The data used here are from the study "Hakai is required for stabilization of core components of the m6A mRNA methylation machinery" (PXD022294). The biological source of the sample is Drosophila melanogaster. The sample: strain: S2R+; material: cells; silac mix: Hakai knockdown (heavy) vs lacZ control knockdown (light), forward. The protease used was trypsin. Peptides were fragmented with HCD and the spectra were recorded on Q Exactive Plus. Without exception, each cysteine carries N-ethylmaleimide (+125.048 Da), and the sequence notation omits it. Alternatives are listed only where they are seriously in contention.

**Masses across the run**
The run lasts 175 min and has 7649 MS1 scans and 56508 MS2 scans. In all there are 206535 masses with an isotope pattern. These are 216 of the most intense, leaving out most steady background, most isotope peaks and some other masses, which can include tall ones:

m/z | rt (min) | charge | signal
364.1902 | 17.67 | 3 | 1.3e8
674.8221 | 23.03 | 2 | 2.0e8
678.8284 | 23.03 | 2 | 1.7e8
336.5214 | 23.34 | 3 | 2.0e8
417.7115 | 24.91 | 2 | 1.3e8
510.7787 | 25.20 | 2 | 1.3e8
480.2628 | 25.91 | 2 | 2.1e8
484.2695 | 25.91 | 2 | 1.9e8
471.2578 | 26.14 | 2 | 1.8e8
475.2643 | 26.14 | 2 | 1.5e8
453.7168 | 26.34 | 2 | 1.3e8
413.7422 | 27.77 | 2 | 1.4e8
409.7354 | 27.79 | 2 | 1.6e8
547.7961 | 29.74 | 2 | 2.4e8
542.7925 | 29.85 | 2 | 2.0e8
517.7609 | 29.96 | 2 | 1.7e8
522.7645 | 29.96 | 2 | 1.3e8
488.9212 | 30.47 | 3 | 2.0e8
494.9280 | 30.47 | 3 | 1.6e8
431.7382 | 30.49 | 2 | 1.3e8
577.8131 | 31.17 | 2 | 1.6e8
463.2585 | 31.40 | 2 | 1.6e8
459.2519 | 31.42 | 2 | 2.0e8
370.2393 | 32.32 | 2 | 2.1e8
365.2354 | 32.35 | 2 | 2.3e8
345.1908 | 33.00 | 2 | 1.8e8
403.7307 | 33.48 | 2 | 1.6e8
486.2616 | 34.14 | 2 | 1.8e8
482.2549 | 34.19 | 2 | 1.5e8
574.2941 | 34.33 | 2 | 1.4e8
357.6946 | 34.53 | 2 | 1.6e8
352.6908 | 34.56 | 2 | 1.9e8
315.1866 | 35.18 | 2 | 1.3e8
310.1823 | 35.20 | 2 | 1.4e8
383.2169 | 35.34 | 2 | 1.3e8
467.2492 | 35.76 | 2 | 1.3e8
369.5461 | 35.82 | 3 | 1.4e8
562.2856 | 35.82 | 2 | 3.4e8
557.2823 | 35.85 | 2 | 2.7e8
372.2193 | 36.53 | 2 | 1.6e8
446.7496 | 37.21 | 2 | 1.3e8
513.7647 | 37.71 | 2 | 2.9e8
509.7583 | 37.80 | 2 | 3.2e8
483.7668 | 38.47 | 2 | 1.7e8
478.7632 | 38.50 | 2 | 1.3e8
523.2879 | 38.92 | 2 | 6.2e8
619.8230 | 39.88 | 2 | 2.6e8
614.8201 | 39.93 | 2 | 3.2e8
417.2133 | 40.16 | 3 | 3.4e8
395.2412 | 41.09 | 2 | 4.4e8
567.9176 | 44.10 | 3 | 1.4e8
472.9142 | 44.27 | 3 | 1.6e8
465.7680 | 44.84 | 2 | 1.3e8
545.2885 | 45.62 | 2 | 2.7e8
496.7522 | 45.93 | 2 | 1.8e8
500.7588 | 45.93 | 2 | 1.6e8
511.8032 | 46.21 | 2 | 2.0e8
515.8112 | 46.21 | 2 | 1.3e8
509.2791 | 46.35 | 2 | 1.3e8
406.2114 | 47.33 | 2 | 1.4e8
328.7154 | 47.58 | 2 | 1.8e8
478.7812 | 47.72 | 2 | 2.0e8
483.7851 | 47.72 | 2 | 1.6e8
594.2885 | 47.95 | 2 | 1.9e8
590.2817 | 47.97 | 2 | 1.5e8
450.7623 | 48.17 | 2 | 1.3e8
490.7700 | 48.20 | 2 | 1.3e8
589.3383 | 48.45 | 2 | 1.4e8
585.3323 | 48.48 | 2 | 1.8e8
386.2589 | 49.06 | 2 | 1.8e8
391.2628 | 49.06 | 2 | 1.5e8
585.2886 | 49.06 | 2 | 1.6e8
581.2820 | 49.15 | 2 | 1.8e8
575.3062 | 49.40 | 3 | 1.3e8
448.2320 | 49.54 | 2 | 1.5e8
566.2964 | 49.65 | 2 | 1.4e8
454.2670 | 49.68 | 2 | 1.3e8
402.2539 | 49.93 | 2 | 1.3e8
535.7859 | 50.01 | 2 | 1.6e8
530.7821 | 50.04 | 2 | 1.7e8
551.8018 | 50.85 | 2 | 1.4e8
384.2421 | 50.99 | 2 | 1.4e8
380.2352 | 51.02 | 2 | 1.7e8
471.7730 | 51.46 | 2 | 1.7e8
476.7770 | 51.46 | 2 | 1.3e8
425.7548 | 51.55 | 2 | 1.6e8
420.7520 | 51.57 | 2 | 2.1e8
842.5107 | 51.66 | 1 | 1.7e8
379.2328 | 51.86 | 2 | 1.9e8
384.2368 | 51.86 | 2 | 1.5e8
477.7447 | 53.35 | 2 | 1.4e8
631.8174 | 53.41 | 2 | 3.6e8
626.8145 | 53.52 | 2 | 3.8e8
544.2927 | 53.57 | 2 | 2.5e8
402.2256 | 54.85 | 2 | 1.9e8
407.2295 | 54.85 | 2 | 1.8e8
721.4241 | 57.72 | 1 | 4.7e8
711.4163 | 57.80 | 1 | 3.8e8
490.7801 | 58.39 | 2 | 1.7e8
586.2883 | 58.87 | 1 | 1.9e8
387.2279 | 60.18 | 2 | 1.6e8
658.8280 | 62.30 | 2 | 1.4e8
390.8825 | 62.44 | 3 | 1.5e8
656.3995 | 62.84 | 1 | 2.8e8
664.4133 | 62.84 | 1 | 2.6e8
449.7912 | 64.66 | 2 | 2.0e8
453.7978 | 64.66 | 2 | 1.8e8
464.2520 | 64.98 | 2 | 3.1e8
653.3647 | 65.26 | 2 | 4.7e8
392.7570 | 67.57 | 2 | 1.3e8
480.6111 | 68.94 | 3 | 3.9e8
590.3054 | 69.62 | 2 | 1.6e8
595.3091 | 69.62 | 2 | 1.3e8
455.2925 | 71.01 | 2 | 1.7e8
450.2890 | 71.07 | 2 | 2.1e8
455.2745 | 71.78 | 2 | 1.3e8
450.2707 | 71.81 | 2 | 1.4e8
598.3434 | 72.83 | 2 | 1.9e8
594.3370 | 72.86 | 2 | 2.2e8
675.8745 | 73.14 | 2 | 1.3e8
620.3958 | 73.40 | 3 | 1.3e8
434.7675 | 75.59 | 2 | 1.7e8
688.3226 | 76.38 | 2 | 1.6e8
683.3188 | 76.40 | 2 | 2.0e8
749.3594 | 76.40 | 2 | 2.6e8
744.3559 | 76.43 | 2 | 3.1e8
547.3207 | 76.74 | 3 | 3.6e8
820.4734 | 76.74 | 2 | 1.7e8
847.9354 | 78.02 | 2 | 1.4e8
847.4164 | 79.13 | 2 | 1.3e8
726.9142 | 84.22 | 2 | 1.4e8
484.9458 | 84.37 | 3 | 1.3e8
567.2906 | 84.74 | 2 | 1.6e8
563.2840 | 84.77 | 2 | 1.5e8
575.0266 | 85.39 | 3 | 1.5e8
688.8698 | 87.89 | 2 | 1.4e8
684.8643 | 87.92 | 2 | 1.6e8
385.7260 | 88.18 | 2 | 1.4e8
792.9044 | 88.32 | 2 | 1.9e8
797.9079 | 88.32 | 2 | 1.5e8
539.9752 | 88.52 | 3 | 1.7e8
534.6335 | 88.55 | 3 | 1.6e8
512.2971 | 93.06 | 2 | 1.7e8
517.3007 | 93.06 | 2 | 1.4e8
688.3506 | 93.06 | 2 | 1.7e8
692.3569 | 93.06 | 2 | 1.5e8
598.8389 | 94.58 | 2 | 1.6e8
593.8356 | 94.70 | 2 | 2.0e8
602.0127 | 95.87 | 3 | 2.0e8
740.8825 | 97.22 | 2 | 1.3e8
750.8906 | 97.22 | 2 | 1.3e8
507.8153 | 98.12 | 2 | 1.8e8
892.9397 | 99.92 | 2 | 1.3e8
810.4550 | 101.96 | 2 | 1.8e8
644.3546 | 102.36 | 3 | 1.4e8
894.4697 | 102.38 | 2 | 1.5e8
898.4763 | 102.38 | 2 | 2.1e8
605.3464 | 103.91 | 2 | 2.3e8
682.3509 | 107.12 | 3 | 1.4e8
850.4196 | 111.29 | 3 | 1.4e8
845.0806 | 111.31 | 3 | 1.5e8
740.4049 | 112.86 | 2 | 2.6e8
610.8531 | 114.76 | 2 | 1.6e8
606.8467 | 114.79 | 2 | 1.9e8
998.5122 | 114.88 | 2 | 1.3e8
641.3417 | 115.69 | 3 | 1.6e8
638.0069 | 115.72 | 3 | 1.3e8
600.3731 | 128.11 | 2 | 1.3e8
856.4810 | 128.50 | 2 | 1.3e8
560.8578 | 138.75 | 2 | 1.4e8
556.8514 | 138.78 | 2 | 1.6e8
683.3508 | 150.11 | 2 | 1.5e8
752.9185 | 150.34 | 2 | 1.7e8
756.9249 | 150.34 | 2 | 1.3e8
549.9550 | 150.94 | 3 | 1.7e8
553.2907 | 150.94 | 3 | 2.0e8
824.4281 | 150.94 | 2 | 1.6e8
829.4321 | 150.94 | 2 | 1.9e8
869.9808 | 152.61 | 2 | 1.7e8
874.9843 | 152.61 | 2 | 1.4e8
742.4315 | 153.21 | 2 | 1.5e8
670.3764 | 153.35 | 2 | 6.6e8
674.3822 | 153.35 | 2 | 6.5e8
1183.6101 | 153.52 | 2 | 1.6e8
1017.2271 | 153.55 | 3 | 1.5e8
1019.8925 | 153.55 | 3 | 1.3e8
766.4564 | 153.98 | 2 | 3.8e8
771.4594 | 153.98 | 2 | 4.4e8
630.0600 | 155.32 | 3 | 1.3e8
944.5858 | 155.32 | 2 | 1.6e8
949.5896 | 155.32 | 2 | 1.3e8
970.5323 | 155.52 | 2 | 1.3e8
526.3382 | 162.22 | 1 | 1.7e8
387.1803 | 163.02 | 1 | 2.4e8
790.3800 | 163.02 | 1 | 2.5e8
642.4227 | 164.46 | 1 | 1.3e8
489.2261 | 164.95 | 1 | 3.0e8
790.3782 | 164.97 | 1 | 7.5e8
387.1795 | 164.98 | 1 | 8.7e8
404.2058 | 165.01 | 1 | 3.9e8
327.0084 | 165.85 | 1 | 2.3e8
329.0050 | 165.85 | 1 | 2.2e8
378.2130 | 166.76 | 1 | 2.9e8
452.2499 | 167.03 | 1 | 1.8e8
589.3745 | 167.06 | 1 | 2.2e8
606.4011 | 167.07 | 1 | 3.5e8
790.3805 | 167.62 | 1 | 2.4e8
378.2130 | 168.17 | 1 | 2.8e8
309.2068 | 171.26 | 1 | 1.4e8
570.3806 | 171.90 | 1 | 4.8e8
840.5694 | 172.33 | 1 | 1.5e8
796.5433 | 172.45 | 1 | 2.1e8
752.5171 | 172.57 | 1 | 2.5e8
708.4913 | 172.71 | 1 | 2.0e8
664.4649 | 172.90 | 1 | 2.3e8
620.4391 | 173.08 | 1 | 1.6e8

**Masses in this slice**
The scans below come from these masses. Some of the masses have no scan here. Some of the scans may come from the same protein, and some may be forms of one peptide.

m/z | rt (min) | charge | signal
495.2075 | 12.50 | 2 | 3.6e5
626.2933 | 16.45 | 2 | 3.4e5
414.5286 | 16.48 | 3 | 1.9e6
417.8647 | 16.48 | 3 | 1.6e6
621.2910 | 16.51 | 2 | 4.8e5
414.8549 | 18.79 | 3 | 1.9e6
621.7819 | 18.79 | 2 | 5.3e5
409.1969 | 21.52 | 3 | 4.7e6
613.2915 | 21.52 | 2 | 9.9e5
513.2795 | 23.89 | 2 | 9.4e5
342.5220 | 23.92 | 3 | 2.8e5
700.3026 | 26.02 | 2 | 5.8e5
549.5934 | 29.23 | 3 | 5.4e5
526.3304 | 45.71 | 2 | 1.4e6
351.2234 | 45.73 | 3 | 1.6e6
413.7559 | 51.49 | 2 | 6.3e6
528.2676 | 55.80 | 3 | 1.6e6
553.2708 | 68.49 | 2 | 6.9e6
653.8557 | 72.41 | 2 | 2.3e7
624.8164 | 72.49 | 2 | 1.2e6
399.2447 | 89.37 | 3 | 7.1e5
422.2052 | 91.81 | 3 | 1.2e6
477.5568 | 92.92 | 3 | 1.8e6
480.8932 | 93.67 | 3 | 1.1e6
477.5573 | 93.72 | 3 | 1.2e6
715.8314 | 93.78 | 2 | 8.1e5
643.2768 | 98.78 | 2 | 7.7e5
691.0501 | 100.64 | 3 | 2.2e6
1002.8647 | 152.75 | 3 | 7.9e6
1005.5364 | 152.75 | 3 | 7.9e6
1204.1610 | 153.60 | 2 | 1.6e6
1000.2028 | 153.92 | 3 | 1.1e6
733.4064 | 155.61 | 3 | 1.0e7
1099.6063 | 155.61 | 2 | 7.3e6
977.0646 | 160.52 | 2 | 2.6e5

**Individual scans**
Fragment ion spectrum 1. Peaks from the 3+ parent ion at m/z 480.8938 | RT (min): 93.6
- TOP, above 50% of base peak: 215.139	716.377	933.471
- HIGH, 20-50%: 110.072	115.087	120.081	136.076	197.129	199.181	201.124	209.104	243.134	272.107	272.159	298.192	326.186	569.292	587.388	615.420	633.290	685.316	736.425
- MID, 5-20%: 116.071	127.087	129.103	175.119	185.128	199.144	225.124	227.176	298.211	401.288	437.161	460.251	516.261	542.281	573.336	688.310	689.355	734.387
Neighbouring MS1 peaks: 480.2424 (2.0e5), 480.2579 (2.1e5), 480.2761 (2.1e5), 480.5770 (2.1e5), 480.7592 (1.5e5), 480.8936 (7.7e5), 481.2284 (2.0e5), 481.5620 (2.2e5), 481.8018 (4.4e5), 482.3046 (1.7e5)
Identified fragments:
mz,ion
110.072,immonium H
120.081,immonium F
185.128,y1
272.107,a2
298.211,y2
437.161,int(CAH)
542.281,y4
685.316,y10^2
689.355,y5
933.471,y7
Candidates, best first: {"ACAHPFFDELR(+10)": "99%"}

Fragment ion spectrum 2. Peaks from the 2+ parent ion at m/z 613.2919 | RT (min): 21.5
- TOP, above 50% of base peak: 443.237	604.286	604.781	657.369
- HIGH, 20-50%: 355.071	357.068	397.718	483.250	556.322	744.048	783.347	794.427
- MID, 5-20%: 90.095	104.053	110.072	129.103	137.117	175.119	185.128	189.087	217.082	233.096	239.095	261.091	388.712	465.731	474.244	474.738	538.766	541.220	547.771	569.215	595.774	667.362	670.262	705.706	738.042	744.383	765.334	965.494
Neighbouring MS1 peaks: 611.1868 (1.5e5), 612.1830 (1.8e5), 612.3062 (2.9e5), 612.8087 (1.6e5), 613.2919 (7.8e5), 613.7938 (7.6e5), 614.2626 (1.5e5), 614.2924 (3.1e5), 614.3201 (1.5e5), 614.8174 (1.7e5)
Identified fragments:
mz,ion
104.053,immonium M
110.072,immonium H
175.119,y1
233.096,a2
261.091,b2
388.712,y7-18^2
397.718,y7^2
443.237,y4
474.244,y9-18^2
474.738,y9-17^2
483.250,y9^2
538.766,y10-18^2
541.220,a5
547.771,y10^2
556.322,y5
569.215,b5
604.286,precursor-18^2
604.781,precursor-17^2
657.369,y6
670.262,b6
765.334,b7-18
783.347,b7
794.427,y7
965.494,y9
Candidates, best first: {"MEGNHTLPNGR": "99%"}

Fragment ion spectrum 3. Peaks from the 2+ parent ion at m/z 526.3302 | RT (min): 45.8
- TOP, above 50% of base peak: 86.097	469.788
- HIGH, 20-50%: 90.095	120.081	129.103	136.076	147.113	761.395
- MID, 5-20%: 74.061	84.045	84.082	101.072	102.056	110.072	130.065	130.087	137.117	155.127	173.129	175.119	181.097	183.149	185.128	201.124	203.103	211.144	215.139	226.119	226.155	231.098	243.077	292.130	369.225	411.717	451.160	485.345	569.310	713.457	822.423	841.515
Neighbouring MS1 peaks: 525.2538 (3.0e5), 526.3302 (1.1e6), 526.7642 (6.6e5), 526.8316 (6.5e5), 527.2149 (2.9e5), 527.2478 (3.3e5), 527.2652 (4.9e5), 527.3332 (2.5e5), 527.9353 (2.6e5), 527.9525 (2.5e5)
Identified fragments:
mz,ion
84.045,immonium E-18
84.082,immonium K-17
86.097,immonium L/I
101.072,immonium Q
102.056,immonium E
129.103,y1-18
130.087,y1-17
147.113,y1
183.149,a2
211.144,b2
469.788,y8^2
485.345,y4
713.457,y6
841.515,y7
Candidates, best first: {"LPQVEPLKK": "99%"}

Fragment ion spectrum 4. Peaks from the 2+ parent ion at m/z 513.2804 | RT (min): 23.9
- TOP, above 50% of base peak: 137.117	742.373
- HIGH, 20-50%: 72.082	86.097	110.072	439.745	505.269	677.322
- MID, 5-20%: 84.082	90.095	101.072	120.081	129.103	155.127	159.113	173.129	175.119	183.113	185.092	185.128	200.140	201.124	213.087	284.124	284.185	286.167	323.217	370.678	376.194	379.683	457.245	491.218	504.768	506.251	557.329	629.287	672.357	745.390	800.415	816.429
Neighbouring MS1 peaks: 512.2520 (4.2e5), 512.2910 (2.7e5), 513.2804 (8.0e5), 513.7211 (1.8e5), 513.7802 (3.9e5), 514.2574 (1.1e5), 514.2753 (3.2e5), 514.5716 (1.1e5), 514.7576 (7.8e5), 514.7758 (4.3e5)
Identified fragments:
mz,ion
86.097,immonium L/I
120.081,immonium F
185.128,y1
284.185,b2
439.745,y7^2
504.768,precursor-17^2
629.287,y5
742.373,y6
Candidates, best first: {"FK(+8)LNNTDR(+10)": "99%"}

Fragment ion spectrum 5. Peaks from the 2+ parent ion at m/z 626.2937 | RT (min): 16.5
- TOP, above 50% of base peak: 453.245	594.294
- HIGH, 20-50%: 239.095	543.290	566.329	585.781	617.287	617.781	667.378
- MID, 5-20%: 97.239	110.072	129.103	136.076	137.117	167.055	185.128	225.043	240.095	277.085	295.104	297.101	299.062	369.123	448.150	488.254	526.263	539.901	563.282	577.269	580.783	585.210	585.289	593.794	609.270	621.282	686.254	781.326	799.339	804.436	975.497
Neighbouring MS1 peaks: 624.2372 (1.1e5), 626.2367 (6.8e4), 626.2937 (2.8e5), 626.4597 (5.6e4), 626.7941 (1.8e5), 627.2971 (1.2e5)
Identified fragments:
mz,ion
110.072,immonium H
185.128,y1
277.085,b2
448.150,b4
453.245,y4
488.254,y9^2
566.329,y5
585.210,b5
594.294,precursor-64^2
617.287,precursor-18^2
617.781,precursor-17^2
667.378,y6
686.254,b6
781.326,b7-18
799.339,b7
804.436,y7
975.497,y9
Candidates, best first: {"M(ox)EGNHTLPNGR(+10)": "99%"}

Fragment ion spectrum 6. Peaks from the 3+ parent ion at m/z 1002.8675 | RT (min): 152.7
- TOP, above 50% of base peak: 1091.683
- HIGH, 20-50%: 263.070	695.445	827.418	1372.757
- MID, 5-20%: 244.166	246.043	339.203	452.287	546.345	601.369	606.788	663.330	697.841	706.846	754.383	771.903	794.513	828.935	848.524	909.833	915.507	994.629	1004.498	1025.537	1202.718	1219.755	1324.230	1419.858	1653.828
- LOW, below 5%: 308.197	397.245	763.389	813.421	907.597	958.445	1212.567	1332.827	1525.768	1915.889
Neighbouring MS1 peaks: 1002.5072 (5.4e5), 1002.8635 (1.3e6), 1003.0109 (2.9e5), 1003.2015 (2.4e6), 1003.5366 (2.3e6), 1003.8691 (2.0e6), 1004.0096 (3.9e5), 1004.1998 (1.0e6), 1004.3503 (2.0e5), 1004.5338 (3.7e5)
Identified fragments:
mz,ion
244.166,y2
263.070,b2
308.197,int(PPL)
339.203,int(IQP)
397.245,int(PSLV)
452.287,int(PQLL)
546.345,y10^2
601.369,y11-18^2
695.445,y6
794.513,y7
907.597,y8
915.507,y24^3
958.445,b16^2
994.629,y9
1091.683,y10
1202.718,y11-17
1324.230,y23^2
1332.827,y12
1372.757,y24^2
1419.858,y13
1915.889,b16
Candidates, best first: {"DM(ox)PPLFNFTEHELSIQPSLVPQLLPK": "90%"}

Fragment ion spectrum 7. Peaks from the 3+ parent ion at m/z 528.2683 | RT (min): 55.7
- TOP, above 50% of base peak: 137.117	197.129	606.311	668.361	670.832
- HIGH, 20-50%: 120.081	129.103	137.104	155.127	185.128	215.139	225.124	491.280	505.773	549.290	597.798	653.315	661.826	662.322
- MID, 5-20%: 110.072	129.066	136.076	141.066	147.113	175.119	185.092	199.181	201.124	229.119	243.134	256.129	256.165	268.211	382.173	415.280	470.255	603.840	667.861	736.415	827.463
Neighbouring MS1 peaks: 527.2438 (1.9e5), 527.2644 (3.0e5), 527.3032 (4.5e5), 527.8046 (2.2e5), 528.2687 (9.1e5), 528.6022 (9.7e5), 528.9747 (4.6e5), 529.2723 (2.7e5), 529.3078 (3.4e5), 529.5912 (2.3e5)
Identified fragments:
mz,ion
120.081,immonium F
137.117,y1-18
155.127,y1
215.139,a2
225.124,b2-18
243.134,b2
268.211,y2
415.280,y3
470.255,y7^2
505.773,y8^2
549.290,y9^2
597.798,y10-17^2
606.311,y10^2
661.826,y11-18^2
662.322,y11-17^2
670.832,y11^2
Candidates, best first: {"ELENSADR(+10)QDFLK(+8)": "99%"}

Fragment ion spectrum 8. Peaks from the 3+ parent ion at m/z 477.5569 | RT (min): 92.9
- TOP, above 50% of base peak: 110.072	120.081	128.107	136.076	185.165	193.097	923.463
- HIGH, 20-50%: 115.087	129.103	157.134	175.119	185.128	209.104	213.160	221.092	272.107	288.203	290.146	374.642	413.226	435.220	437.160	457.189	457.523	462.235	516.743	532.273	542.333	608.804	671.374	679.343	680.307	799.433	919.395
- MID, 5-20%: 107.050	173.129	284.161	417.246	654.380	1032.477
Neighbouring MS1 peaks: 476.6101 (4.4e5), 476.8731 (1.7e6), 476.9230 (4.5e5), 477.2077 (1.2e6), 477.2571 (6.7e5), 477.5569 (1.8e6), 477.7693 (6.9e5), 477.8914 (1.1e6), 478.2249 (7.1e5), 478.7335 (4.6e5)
Against scan 1, the neutral mass is about 10.01 Da lighter. Shifted by that mass: that scan's y1 to 175.119, y2 to 288.203, y4 to 532.273, y5 to 679.343, y7 to 923.463.
Identified fragments:
mz,ion
110.072,immonium H
120.081,immonium F
175.119,y1
272.107,a2
288.203,y2
417.246,y3
437.160,int(CAH)
462.235,y7^2
532.273,y4
679.343,y5
680.307,y10^2
923.463,y7
Candidates, best first: {"ACAHPFFDELR": "99%"}

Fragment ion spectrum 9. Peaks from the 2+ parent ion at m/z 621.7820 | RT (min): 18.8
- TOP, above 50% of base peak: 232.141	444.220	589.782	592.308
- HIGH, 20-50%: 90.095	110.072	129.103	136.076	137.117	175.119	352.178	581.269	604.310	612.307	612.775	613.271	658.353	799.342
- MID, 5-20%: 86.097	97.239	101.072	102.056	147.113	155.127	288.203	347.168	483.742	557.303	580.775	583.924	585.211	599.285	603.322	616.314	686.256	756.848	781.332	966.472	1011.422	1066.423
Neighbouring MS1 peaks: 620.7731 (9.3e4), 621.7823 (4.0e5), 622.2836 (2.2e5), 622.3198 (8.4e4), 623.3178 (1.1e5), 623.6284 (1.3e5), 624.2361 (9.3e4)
Relative to scan 5, the neutral mass is about 9.02 Da lighter. Shared peaks include that scan's b5, b6 and b7. Shifted by that mass, divided by the ion's charge: scan 5's y4 to 444.220, y5 to 557.303, y6 to 658.353, y9 to 966.472, y9^2 to 483.742.
Identified fragments:
mz,ion
86.097,immonium L/I
102.056,immonium E
110.072,immonium H
175.119,y1
232.141,y2
347.168,y3
444.220,y4
483.742,y9^2
557.303,y5
585.211,b5
589.782,precursor-64^2
612.775,precursor-18^2
613.271,precursor-17^2
658.353,y6
686.256,b6
781.332,b7-18
799.342,b7
966.472,y9
1011.422,b9
Candidates, best first: {"M(ox)EGNHTLPN(deam)GR": "99%"}

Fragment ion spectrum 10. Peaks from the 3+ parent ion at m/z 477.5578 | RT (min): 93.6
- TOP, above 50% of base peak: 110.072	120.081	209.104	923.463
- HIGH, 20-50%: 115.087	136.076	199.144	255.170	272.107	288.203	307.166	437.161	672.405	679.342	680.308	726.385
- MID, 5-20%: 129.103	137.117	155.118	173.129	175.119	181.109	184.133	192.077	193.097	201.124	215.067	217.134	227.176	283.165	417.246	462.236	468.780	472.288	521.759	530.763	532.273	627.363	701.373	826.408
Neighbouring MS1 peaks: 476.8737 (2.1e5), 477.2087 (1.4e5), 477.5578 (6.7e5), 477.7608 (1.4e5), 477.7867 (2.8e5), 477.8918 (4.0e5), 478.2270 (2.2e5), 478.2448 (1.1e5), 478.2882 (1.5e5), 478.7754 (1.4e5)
Same precursor as scan 8. The peaks in common include that scan's y1, y2, y3, y4, y5, y7, y7^2 and y10^2.
Identified fragments:
mz,ion
110.072,immonium H
120.081,immonium F
175.119,y1
181.109,int(AH-28)
209.104,int(AH)
272.107,a2
288.203,y2
417.246,y3
437.161,int(CAH)
462.236,y7^2
521.759,y8-18^2
530.763,y8^2
532.273,y4
679.342,y5
680.308,y10^2
826.408,y6
923.463,y7
Candidates, best first: {"ACAHPFFDELR": "99%"}

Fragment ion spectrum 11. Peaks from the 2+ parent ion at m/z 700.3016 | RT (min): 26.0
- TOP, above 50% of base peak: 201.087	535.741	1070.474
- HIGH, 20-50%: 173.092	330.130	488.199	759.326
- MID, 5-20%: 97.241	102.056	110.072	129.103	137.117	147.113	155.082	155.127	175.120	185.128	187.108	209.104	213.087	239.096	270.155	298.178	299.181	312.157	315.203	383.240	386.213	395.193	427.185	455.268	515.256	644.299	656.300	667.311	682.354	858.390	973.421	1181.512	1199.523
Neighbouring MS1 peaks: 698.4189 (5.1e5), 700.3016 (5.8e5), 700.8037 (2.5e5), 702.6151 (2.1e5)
Identified fragments:
mz,ion
102.056,immonium E
137.117,y1-18
155.127,y1
173.092,a2
201.087,b2
213.087,int(PD)
299.181,y3
312.157,int(PDV)
330.130,b3
386.213,y4
427.185,b4
515.256,y5
535.741,y10^2
644.299,y6
759.326,y7
858.390,y8
973.421,y9
1070.474,y10
1181.512,y11-18
1199.523,y11
Candidates, best first: {"AEEPDVDEESGSK(+8)": "99%"}

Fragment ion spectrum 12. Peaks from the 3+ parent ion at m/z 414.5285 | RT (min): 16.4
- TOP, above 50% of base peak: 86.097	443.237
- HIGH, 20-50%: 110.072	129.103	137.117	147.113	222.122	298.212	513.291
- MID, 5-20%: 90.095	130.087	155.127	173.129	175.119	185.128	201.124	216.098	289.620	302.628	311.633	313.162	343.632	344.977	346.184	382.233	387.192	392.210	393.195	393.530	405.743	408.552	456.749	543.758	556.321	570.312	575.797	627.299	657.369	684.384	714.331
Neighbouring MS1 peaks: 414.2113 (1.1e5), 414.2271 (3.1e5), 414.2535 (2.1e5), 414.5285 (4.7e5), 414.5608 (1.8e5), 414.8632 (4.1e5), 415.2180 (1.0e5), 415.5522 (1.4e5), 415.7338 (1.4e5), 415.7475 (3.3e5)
Relative to scan 9, the neutral mass is about 0.99 Da lighter. Shared peaks include that scan's y1. Shifted by that mass: that scan's y3 to 346.184, y4 to 443.237, y5 to 556.321, y6 to 657.369.
Identified fragments:
mz,ion
86.097,immonium L/I
110.072,immonium H
175.119,y1
222.122,y4^2
343.632,b6^2
346.184,y3
393.195,precursor-64^3
393.530,precursor-64^3 iso1
443.237,y4
556.321,y5
657.369,y6
Candidates, best first: {"M(ox)EGNHTLPNGR": "99%"}

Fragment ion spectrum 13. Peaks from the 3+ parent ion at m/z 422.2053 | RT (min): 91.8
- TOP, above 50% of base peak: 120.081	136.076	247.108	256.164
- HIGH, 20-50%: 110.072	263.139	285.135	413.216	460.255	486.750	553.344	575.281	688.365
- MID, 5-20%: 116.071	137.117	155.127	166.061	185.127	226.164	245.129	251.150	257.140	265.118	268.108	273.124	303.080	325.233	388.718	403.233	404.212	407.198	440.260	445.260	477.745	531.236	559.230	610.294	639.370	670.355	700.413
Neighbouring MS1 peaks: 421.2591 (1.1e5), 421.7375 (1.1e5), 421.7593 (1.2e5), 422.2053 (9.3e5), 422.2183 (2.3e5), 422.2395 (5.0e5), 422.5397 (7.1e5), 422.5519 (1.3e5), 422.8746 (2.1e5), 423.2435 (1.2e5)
Identified fragments:
mz,ion
110.072,immonium H
120.081,immonium F
136.076,immonium Y
185.127,y1
251.150,int(HL)
256.164,y2
257.140,int(FH-28)
265.118,a2
285.135,int(FH)
403.233,y3
404.212,y7-18^2
413.216,y7^2
460.255,y4
477.745,y8-18^2
486.750,y8^2
559.230,b4-18
575.281,y5
670.355,y6-18
688.365,y6
Candidates, best first: {"EYFHLDGFAR(+10)": "99%"}

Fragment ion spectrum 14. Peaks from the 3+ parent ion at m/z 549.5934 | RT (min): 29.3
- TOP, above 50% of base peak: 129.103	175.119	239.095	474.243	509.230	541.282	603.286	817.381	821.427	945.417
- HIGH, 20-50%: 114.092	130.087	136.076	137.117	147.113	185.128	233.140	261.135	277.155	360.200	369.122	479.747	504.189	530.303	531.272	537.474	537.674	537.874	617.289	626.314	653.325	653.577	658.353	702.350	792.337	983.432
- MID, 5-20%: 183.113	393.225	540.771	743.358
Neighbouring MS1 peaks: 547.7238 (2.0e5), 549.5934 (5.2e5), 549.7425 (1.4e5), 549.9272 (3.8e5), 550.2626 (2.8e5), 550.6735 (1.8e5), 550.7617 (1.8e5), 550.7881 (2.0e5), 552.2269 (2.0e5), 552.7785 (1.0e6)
Identified fragments:
mz,ion
175.119,y1
360.200,y3
474.243,y4
603.286,y5
702.350,y6
743.358,b6
817.381,y7
945.417,b8
Candidates, best first: {"KLEDQESDVENANR": "99%"}

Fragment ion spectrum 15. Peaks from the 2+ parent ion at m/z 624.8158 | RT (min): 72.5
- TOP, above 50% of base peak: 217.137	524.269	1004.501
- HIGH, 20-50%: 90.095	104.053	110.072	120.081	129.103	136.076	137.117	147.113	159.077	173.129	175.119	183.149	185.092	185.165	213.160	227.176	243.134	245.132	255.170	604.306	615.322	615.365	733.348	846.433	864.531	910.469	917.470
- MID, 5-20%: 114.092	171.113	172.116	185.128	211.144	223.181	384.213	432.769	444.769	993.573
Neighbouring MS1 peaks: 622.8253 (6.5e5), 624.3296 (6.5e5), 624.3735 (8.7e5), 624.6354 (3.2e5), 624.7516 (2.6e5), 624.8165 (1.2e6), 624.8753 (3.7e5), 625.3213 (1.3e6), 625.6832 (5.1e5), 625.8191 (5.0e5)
Identified fragments:
mz,ion
104.053,immonium M
175.119,y1
217.137,a2
245.132,b2
604.306,y5
733.348,y6
846.433,y7
917.470,y8
1004.501,y9
Candidates, best first: {"MLSALESQVDR": "99%"}

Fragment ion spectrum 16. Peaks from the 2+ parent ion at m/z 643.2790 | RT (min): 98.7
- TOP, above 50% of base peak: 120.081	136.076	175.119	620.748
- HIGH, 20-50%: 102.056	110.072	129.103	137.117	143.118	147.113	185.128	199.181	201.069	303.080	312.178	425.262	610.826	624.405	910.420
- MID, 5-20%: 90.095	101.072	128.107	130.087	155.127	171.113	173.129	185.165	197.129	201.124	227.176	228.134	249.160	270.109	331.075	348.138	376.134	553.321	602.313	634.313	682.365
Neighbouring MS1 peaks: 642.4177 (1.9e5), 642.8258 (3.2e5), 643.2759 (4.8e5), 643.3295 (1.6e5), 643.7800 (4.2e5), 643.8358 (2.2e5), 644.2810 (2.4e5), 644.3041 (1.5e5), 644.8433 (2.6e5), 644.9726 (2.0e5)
Identified fragments:
mz,ion
101.072,immonium Q
102.056,immonium E
110.072,immonium H
120.081,immonium F
175.119,y1
201.069,a1
312.178,y2
348.138,a2
376.134,b2
425.262,y3
553.321,y4
682.365,y5
910.420,y6
Candidates, best first: {"CFCEQLHR": "99%"}

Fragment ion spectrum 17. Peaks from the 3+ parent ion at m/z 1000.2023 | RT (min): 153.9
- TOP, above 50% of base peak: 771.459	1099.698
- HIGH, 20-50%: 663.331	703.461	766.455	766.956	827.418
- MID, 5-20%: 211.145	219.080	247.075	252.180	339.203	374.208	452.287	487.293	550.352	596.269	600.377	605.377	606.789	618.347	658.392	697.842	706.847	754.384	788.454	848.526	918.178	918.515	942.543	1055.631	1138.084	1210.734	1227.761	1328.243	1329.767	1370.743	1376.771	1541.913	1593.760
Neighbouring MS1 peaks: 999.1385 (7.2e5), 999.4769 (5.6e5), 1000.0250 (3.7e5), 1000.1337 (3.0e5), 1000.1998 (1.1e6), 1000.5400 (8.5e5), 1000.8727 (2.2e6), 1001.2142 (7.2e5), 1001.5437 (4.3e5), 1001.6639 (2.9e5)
Identified fragments:
mz,ion
219.080,a2
247.075,b2
252.180,y2
339.203,int(IQP)
452.287,int(PQLL)
550.352,y10^2
605.377,y11-18^2
703.461,y6
918.178,y24^3
918.515,y24^3 iso1
1099.698,y10
1210.734,y11-17
1227.761,y11
1328.243,y23^2
1376.771,y24^2
Candidates, best first: {"DMPPLFNFTEHELSIQPSLVPQLLPK(+8)": "60%"}

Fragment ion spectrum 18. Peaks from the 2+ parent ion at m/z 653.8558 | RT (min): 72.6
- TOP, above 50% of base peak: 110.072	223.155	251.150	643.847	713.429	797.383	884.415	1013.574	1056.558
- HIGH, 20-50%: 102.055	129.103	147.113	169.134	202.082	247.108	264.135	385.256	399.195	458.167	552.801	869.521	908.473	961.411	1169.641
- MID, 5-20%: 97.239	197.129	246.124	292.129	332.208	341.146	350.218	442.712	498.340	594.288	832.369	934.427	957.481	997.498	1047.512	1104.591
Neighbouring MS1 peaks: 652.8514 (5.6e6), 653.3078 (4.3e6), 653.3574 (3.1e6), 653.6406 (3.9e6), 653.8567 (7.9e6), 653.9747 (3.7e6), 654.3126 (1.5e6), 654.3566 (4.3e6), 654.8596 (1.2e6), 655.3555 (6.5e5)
Identified fragments: nothing assigned
Candidates, best first: unknown

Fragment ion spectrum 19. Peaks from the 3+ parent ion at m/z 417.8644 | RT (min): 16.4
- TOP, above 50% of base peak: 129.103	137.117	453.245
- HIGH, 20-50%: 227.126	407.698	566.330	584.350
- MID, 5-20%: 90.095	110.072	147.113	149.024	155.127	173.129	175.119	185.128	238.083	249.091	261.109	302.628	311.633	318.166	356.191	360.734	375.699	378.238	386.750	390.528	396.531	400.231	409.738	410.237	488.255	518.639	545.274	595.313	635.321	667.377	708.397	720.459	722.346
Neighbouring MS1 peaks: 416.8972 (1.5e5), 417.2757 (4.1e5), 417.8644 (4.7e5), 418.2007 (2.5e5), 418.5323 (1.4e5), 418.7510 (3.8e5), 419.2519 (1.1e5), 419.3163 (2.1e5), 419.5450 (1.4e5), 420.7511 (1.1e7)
Same neutral mass as scan 5, in a different charge state and at about the same time. The peaks in common include scan 5's y1, y4, y5, y6 and y9^2.
Identified fragments:
mz,ion
110.072,immonium H
185.128,y1
227.126,y4^2
249.091,a2
356.191,y3
396.531,precursor-64^3
453.245,y4
488.255,y9^2
566.330,y5
667.377,y6
Candidates, best first: {"M(ox)EGNHTLPNGR(+10)": "99%"}

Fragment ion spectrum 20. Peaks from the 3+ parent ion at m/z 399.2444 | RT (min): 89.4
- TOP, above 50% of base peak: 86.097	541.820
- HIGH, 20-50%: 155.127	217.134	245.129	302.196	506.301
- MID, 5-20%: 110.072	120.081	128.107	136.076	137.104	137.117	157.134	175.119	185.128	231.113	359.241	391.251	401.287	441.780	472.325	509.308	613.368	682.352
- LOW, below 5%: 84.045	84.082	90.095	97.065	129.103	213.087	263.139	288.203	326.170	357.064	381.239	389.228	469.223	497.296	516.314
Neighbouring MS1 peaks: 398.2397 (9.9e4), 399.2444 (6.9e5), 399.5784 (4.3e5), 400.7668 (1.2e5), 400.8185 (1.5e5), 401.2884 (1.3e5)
Identified fragments:
mz,ion
84.045,immonium E-18
86.097,immonium L/I
157.134,a2
175.119,y1
185.128,b2
213.087,int(PD)
288.203,y2
326.170,int(LPD)
401.287,y3
441.780,y7^2
497.296,y8-18^2
506.301,y8^2
516.314,y4
541.820,y9^2
613.368,y5
Candidates, best first: {"LAERLPDLLR": "99%"}

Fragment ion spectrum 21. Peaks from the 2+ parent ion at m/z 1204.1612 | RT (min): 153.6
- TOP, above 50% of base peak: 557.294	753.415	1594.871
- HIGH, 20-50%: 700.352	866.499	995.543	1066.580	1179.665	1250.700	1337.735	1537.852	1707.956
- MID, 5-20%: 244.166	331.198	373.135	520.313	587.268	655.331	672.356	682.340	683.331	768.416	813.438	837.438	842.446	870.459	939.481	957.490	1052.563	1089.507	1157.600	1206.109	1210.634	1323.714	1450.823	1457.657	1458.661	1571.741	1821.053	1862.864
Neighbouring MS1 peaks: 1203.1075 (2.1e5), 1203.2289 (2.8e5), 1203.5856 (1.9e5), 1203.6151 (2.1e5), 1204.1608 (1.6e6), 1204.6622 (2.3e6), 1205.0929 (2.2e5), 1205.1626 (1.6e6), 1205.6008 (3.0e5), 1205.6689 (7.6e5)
Identified fragments:
mz,ion
244.166,y2
331.198,y3
373.135,int(DEQ)
557.294,y5
587.268,b5
672.356,a6
682.340,b6-18
683.331,b6-17
700.352,b6
753.415,y7
813.438,b7
866.499,y8
870.459,b8
939.481,b9-18
957.490,b9
995.543,y9
1052.563,b10-18
1066.580,y10
1157.600,b11
1179.665,y11
1210.634,b12-18
1250.700,y12
1323.714,b13-18
1337.735,y13
1450.823,y14
1537.852,y15
1594.871,y16
1707.956,y17
1821.053,y18
Candidates, best first: {"LTDEQLLGSLSALAELPVPESPK": "99%"}

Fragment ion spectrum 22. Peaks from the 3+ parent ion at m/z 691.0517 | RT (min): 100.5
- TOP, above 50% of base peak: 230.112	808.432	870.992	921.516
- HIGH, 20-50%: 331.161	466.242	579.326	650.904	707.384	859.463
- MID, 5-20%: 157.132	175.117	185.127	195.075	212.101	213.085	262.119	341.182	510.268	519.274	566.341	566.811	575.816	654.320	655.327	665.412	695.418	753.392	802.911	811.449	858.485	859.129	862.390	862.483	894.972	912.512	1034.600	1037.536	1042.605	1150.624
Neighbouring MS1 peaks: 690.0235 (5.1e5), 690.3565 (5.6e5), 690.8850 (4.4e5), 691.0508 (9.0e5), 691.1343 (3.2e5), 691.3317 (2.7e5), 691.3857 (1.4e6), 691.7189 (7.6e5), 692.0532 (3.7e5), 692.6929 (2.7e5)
Identified fragments:
mz,ion
175.117,y1
212.101,b2-18
213.085,b2-17
230.112,b2
331.161,b3
466.242,y3
510.268,b9-18^2
519.274,b9^2
566.811,b10-18^2
575.816,b10^2
579.326,y4
707.384,y5
808.432,y6
811.449,b7
862.483,y14-17^2
870.992,y14^2
912.512,y15-18^2
921.516,y7
1034.600,y8
1037.536,b9
1150.624,b10
Candidates, best first: {"TQTPIRNPELLTQLYQR": "99%"}

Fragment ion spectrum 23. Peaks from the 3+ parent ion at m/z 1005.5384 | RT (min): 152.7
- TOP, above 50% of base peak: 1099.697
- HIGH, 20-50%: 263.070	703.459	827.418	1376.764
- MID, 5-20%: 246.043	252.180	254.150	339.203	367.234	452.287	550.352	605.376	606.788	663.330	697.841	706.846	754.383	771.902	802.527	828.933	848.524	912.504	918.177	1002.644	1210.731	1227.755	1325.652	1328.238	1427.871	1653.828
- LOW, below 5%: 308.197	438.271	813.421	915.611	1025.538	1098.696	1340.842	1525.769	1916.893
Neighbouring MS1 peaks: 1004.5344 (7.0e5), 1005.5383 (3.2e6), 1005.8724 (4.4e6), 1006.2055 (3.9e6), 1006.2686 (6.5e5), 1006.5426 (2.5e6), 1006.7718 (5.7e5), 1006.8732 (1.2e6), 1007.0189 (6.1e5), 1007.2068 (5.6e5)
Against scan 6, this peptide measures about 8.01 Da heavier. Shared peaks include that scan's b2. Shifted by that mass: scan 6's y2 to 252.180, y6 to 703.459, y7 to 802.527, y8 to 915.611, y9 to 1002.644.
Identified fragments:
mz,ion
252.180,y2
263.070,b2
308.197,int(PPL)
339.203,int(IQP)
438.271,int(LVPQ)
452.287,int(PQLL)
550.352,y10^2
605.376,y11-18^2
703.459,y6
802.527,y7
915.611,y8
918.177,y24^3
1002.644,y9
1099.697,y10
1210.731,y11-17
1227.755,y11
1328.238,y23^2
1340.842,y12
1376.764,y24^2
1427.871,y13
Candidates, best first: {"DM(ox)PPLFNFTEHELSIQPSLVPQLLPK(+8)": "90%"}

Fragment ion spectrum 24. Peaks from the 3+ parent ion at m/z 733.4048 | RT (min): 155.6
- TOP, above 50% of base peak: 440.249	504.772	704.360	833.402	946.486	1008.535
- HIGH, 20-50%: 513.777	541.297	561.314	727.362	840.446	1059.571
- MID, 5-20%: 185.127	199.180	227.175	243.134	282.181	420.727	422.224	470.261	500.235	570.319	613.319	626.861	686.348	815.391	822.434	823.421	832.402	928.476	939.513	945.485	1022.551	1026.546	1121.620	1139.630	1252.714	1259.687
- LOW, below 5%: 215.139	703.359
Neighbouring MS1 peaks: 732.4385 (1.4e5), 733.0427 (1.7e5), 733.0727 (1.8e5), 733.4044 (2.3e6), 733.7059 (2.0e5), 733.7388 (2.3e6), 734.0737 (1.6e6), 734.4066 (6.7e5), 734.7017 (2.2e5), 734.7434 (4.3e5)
Identified fragments:
mz,ion
185.127,y1
199.180,int(LL-28)
215.139,int(LE-28)
227.175,int(LL)
243.134,int(LE)
440.249,y4
500.235,b5
541.297,y5
613.319,b6
686.348,y6-18
704.360,y6
727.362,b7
815.391,y7-18
822.434,b8-18
823.421,b8-17
833.402,y7
840.446,b8
928.476,y8-18
939.513,b9
946.486,y8
1008.535,b10-18
1026.546,b10
1059.571,y9
1121.620,b11-18
1139.630,b11
1252.714,b12
1259.687,y11
Candidates, best first: {"TPTEAINLVSLLLEYTPSAR(+10)": "98%"}

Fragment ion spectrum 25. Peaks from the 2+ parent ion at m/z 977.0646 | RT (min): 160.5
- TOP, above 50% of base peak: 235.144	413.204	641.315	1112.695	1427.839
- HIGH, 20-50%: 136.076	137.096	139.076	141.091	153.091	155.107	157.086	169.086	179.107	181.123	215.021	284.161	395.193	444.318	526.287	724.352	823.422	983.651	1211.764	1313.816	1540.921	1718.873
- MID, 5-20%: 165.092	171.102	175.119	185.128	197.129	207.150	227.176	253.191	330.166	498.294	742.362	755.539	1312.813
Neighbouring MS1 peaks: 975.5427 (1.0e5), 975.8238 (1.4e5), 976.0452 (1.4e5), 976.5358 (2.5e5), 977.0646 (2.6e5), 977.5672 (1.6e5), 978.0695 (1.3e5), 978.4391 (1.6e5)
Identified fragments:
mz,ion
185.128,int(AL)
197.129,b2
227.176,int(LL)
284.161,b3
330.166,int(SEL)
395.193,b4-18
413.204,b4
444.318,y4
498.294,a5
526.287,b5
641.315,b6
724.352,b7-18
742.362,b7
755.539,y7
823.422,b8-18
983.651,y9
1112.695,y10
1211.764,y11
1312.813,y12
1427.839,y13
1540.921,y14
Candidates, best first: {"(+26)-LGSELDTVEDIVLVALLK": "90%"}

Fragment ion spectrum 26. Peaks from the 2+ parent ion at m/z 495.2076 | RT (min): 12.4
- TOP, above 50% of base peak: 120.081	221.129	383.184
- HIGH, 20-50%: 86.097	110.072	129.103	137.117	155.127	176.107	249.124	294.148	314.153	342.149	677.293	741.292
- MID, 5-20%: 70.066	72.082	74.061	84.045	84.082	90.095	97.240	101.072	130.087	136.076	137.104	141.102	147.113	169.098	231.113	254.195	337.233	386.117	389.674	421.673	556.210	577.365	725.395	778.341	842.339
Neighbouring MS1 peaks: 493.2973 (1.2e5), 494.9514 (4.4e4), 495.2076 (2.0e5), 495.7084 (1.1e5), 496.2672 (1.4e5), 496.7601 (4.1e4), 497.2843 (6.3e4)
Identified fragments:
mz,ion
74.061,immonium T
84.045,immonium Q-17
84.082,immonium K-17
101.072,immonium Q
120.081,immonium F
129.103,y1-18
130.087,y1-17
147.113,y1
221.129,a2
231.113,b2-18
249.124,b2
294.148,y2
389.674,y7-64^2
421.673,y7^2
556.210,y4
677.293,y6-64
741.292,y6
778.341,y7-64
842.339,y7
Candidates, best first: {"FTGQM(ox)DM(ox)K": "99%"}

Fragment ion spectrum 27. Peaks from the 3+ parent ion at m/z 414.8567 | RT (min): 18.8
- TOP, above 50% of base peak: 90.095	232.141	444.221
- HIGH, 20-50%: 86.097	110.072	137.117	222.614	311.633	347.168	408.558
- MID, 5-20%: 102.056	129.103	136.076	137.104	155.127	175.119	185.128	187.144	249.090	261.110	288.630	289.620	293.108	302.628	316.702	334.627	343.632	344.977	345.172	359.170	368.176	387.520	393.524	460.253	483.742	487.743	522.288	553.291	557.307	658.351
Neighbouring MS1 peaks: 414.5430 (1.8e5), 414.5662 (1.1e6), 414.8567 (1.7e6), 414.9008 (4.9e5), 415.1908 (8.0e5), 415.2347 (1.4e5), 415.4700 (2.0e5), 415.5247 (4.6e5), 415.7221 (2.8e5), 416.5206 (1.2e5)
The same neutral mass as scan 9, in a different charge state and at about the same time. Shared peaks include scan 9's y1, y2, y3, y4, y5, y6 and y9^2.
Identified fragments:
mz,ion
86.097,immonium L/I
102.056,immonium E
110.072,immonium H
175.119,y1
222.614,y4^2
232.141,y2
249.090,a2
293.108,b5^2
334.627,b6-18^2
343.632,b6^2
347.168,y3
393.524,precursor-64^3
444.221,y4
483.742,y9^2
557.307,y5
658.351,y6
Candidates, best first: {"M(ox)EGNHTLPN(deam)GR": "99%"}

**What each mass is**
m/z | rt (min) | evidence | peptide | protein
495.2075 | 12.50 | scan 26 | FTGQM(ox)DM(ox)K | CG2124 (Q86CW0)
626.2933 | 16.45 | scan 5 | M(ox)EGNHTLPNGR(+10) | sgg
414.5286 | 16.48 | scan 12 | M(ox)EGNHTLPNGR | sgg
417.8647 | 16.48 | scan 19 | M(ox)EGNHTLPNGR(+10) | sgg
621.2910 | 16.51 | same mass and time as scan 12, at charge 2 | M(ox)EGNHTLPNGR | sgg
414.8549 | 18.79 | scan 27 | M(ox)EGNHTLPN(deam)GR | sgg
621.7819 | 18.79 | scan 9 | M(ox)EGNHTLPN(deam)GR | sgg
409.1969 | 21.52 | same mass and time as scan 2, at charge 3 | MEGNHTLPNGR | sgg
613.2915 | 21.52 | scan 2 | MEGNHTLPNGR | sgg
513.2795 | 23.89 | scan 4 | FK(+8)LNNTDR(+10) | CG2124 (Q86CW0)
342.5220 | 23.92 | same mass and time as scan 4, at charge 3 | FK(+8)LNNTDR(+10) | CG2124 (Q86CW0)
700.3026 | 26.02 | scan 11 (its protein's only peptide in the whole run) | AEEPDVDEESGSK(+8) | Rrp1 (rests on one peptide)
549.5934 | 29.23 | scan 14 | KLEDQESDVENANR | Pld3
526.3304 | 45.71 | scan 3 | LPQVEPLKK | CG2124 (Q86CW0)
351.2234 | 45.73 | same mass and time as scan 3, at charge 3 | LPQVEPLKK | CG2124 (Q86CW0)
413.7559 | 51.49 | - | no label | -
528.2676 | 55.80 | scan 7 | ELENSADR(+10)QDFLK(+8) | CG2124 (Q86CW0)
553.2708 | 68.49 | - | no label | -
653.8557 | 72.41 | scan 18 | no label | -
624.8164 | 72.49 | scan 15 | MLSALESQVDR | CG2124 (Q86CW0)
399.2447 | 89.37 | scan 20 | LAERLPDLLR | CG2124 (Q86CW0)
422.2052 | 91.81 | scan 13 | EYFHLDGFAR(+10) | CG2124 (Q86CW0)
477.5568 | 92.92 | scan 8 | ACAHPFFDELR | sgg
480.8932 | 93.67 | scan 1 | ACAHPFFDELR(+10) | sgg
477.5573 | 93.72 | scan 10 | ACAHPFFDELR | sgg
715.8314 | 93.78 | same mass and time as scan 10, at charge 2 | ACAHPFFDELR | sgg
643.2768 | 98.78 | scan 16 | CFCEQLHR | CG2124 (Q86CW0)
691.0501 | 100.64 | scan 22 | TQTPIRNPELLTQLYQR | CG2124 (Q86CW0)
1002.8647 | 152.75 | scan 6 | DM(ox)PPLFNFTEHELSIQPSLVPQLLPK | sgg
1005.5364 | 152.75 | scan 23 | DM(ox)PPLFNFTEHELSIQPSLVPQLLPK(+8) | sgg
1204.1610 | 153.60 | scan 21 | LTDEQLLGSLSALAELPVPESPK | CG2124 (Q86CW0)
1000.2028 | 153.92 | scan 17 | DMPPLFNFTEHELSIQPSLVPQLLPK(+8) (uncertain) | sgg, if the peptide is right
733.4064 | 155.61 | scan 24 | TPTEAINLVSLLLEYTPSAR(+10) | sgg
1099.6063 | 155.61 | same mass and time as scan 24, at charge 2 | TPTEAINLVSLLLEYTPSAR(+10) | sgg
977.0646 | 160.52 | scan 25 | (+26)-LGSELDTVEDIVLVALLK | CG2124 (Q86CW0)

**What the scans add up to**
- Scans 1, 2, 5, 6, 8, 9, 10, 12, 19, 23, 24 and 27: 4 peptides of Protein kinase shaggy (sgg, P18431). These scans cover residues 307-326 and 332-379 of its 514 residues. Scan 17 may belong here too.
- Scans 3, 4, 7, 13, 15, 16, 20, 21, 22, 25 and 26: 11 peptides of CG2124 (CG2124, Q86CW0). These scans cover residues 109-139, 250-284, 292-311, 376-385, 437-446, 480-487, 580-587 and 608-620 of its 629 residues.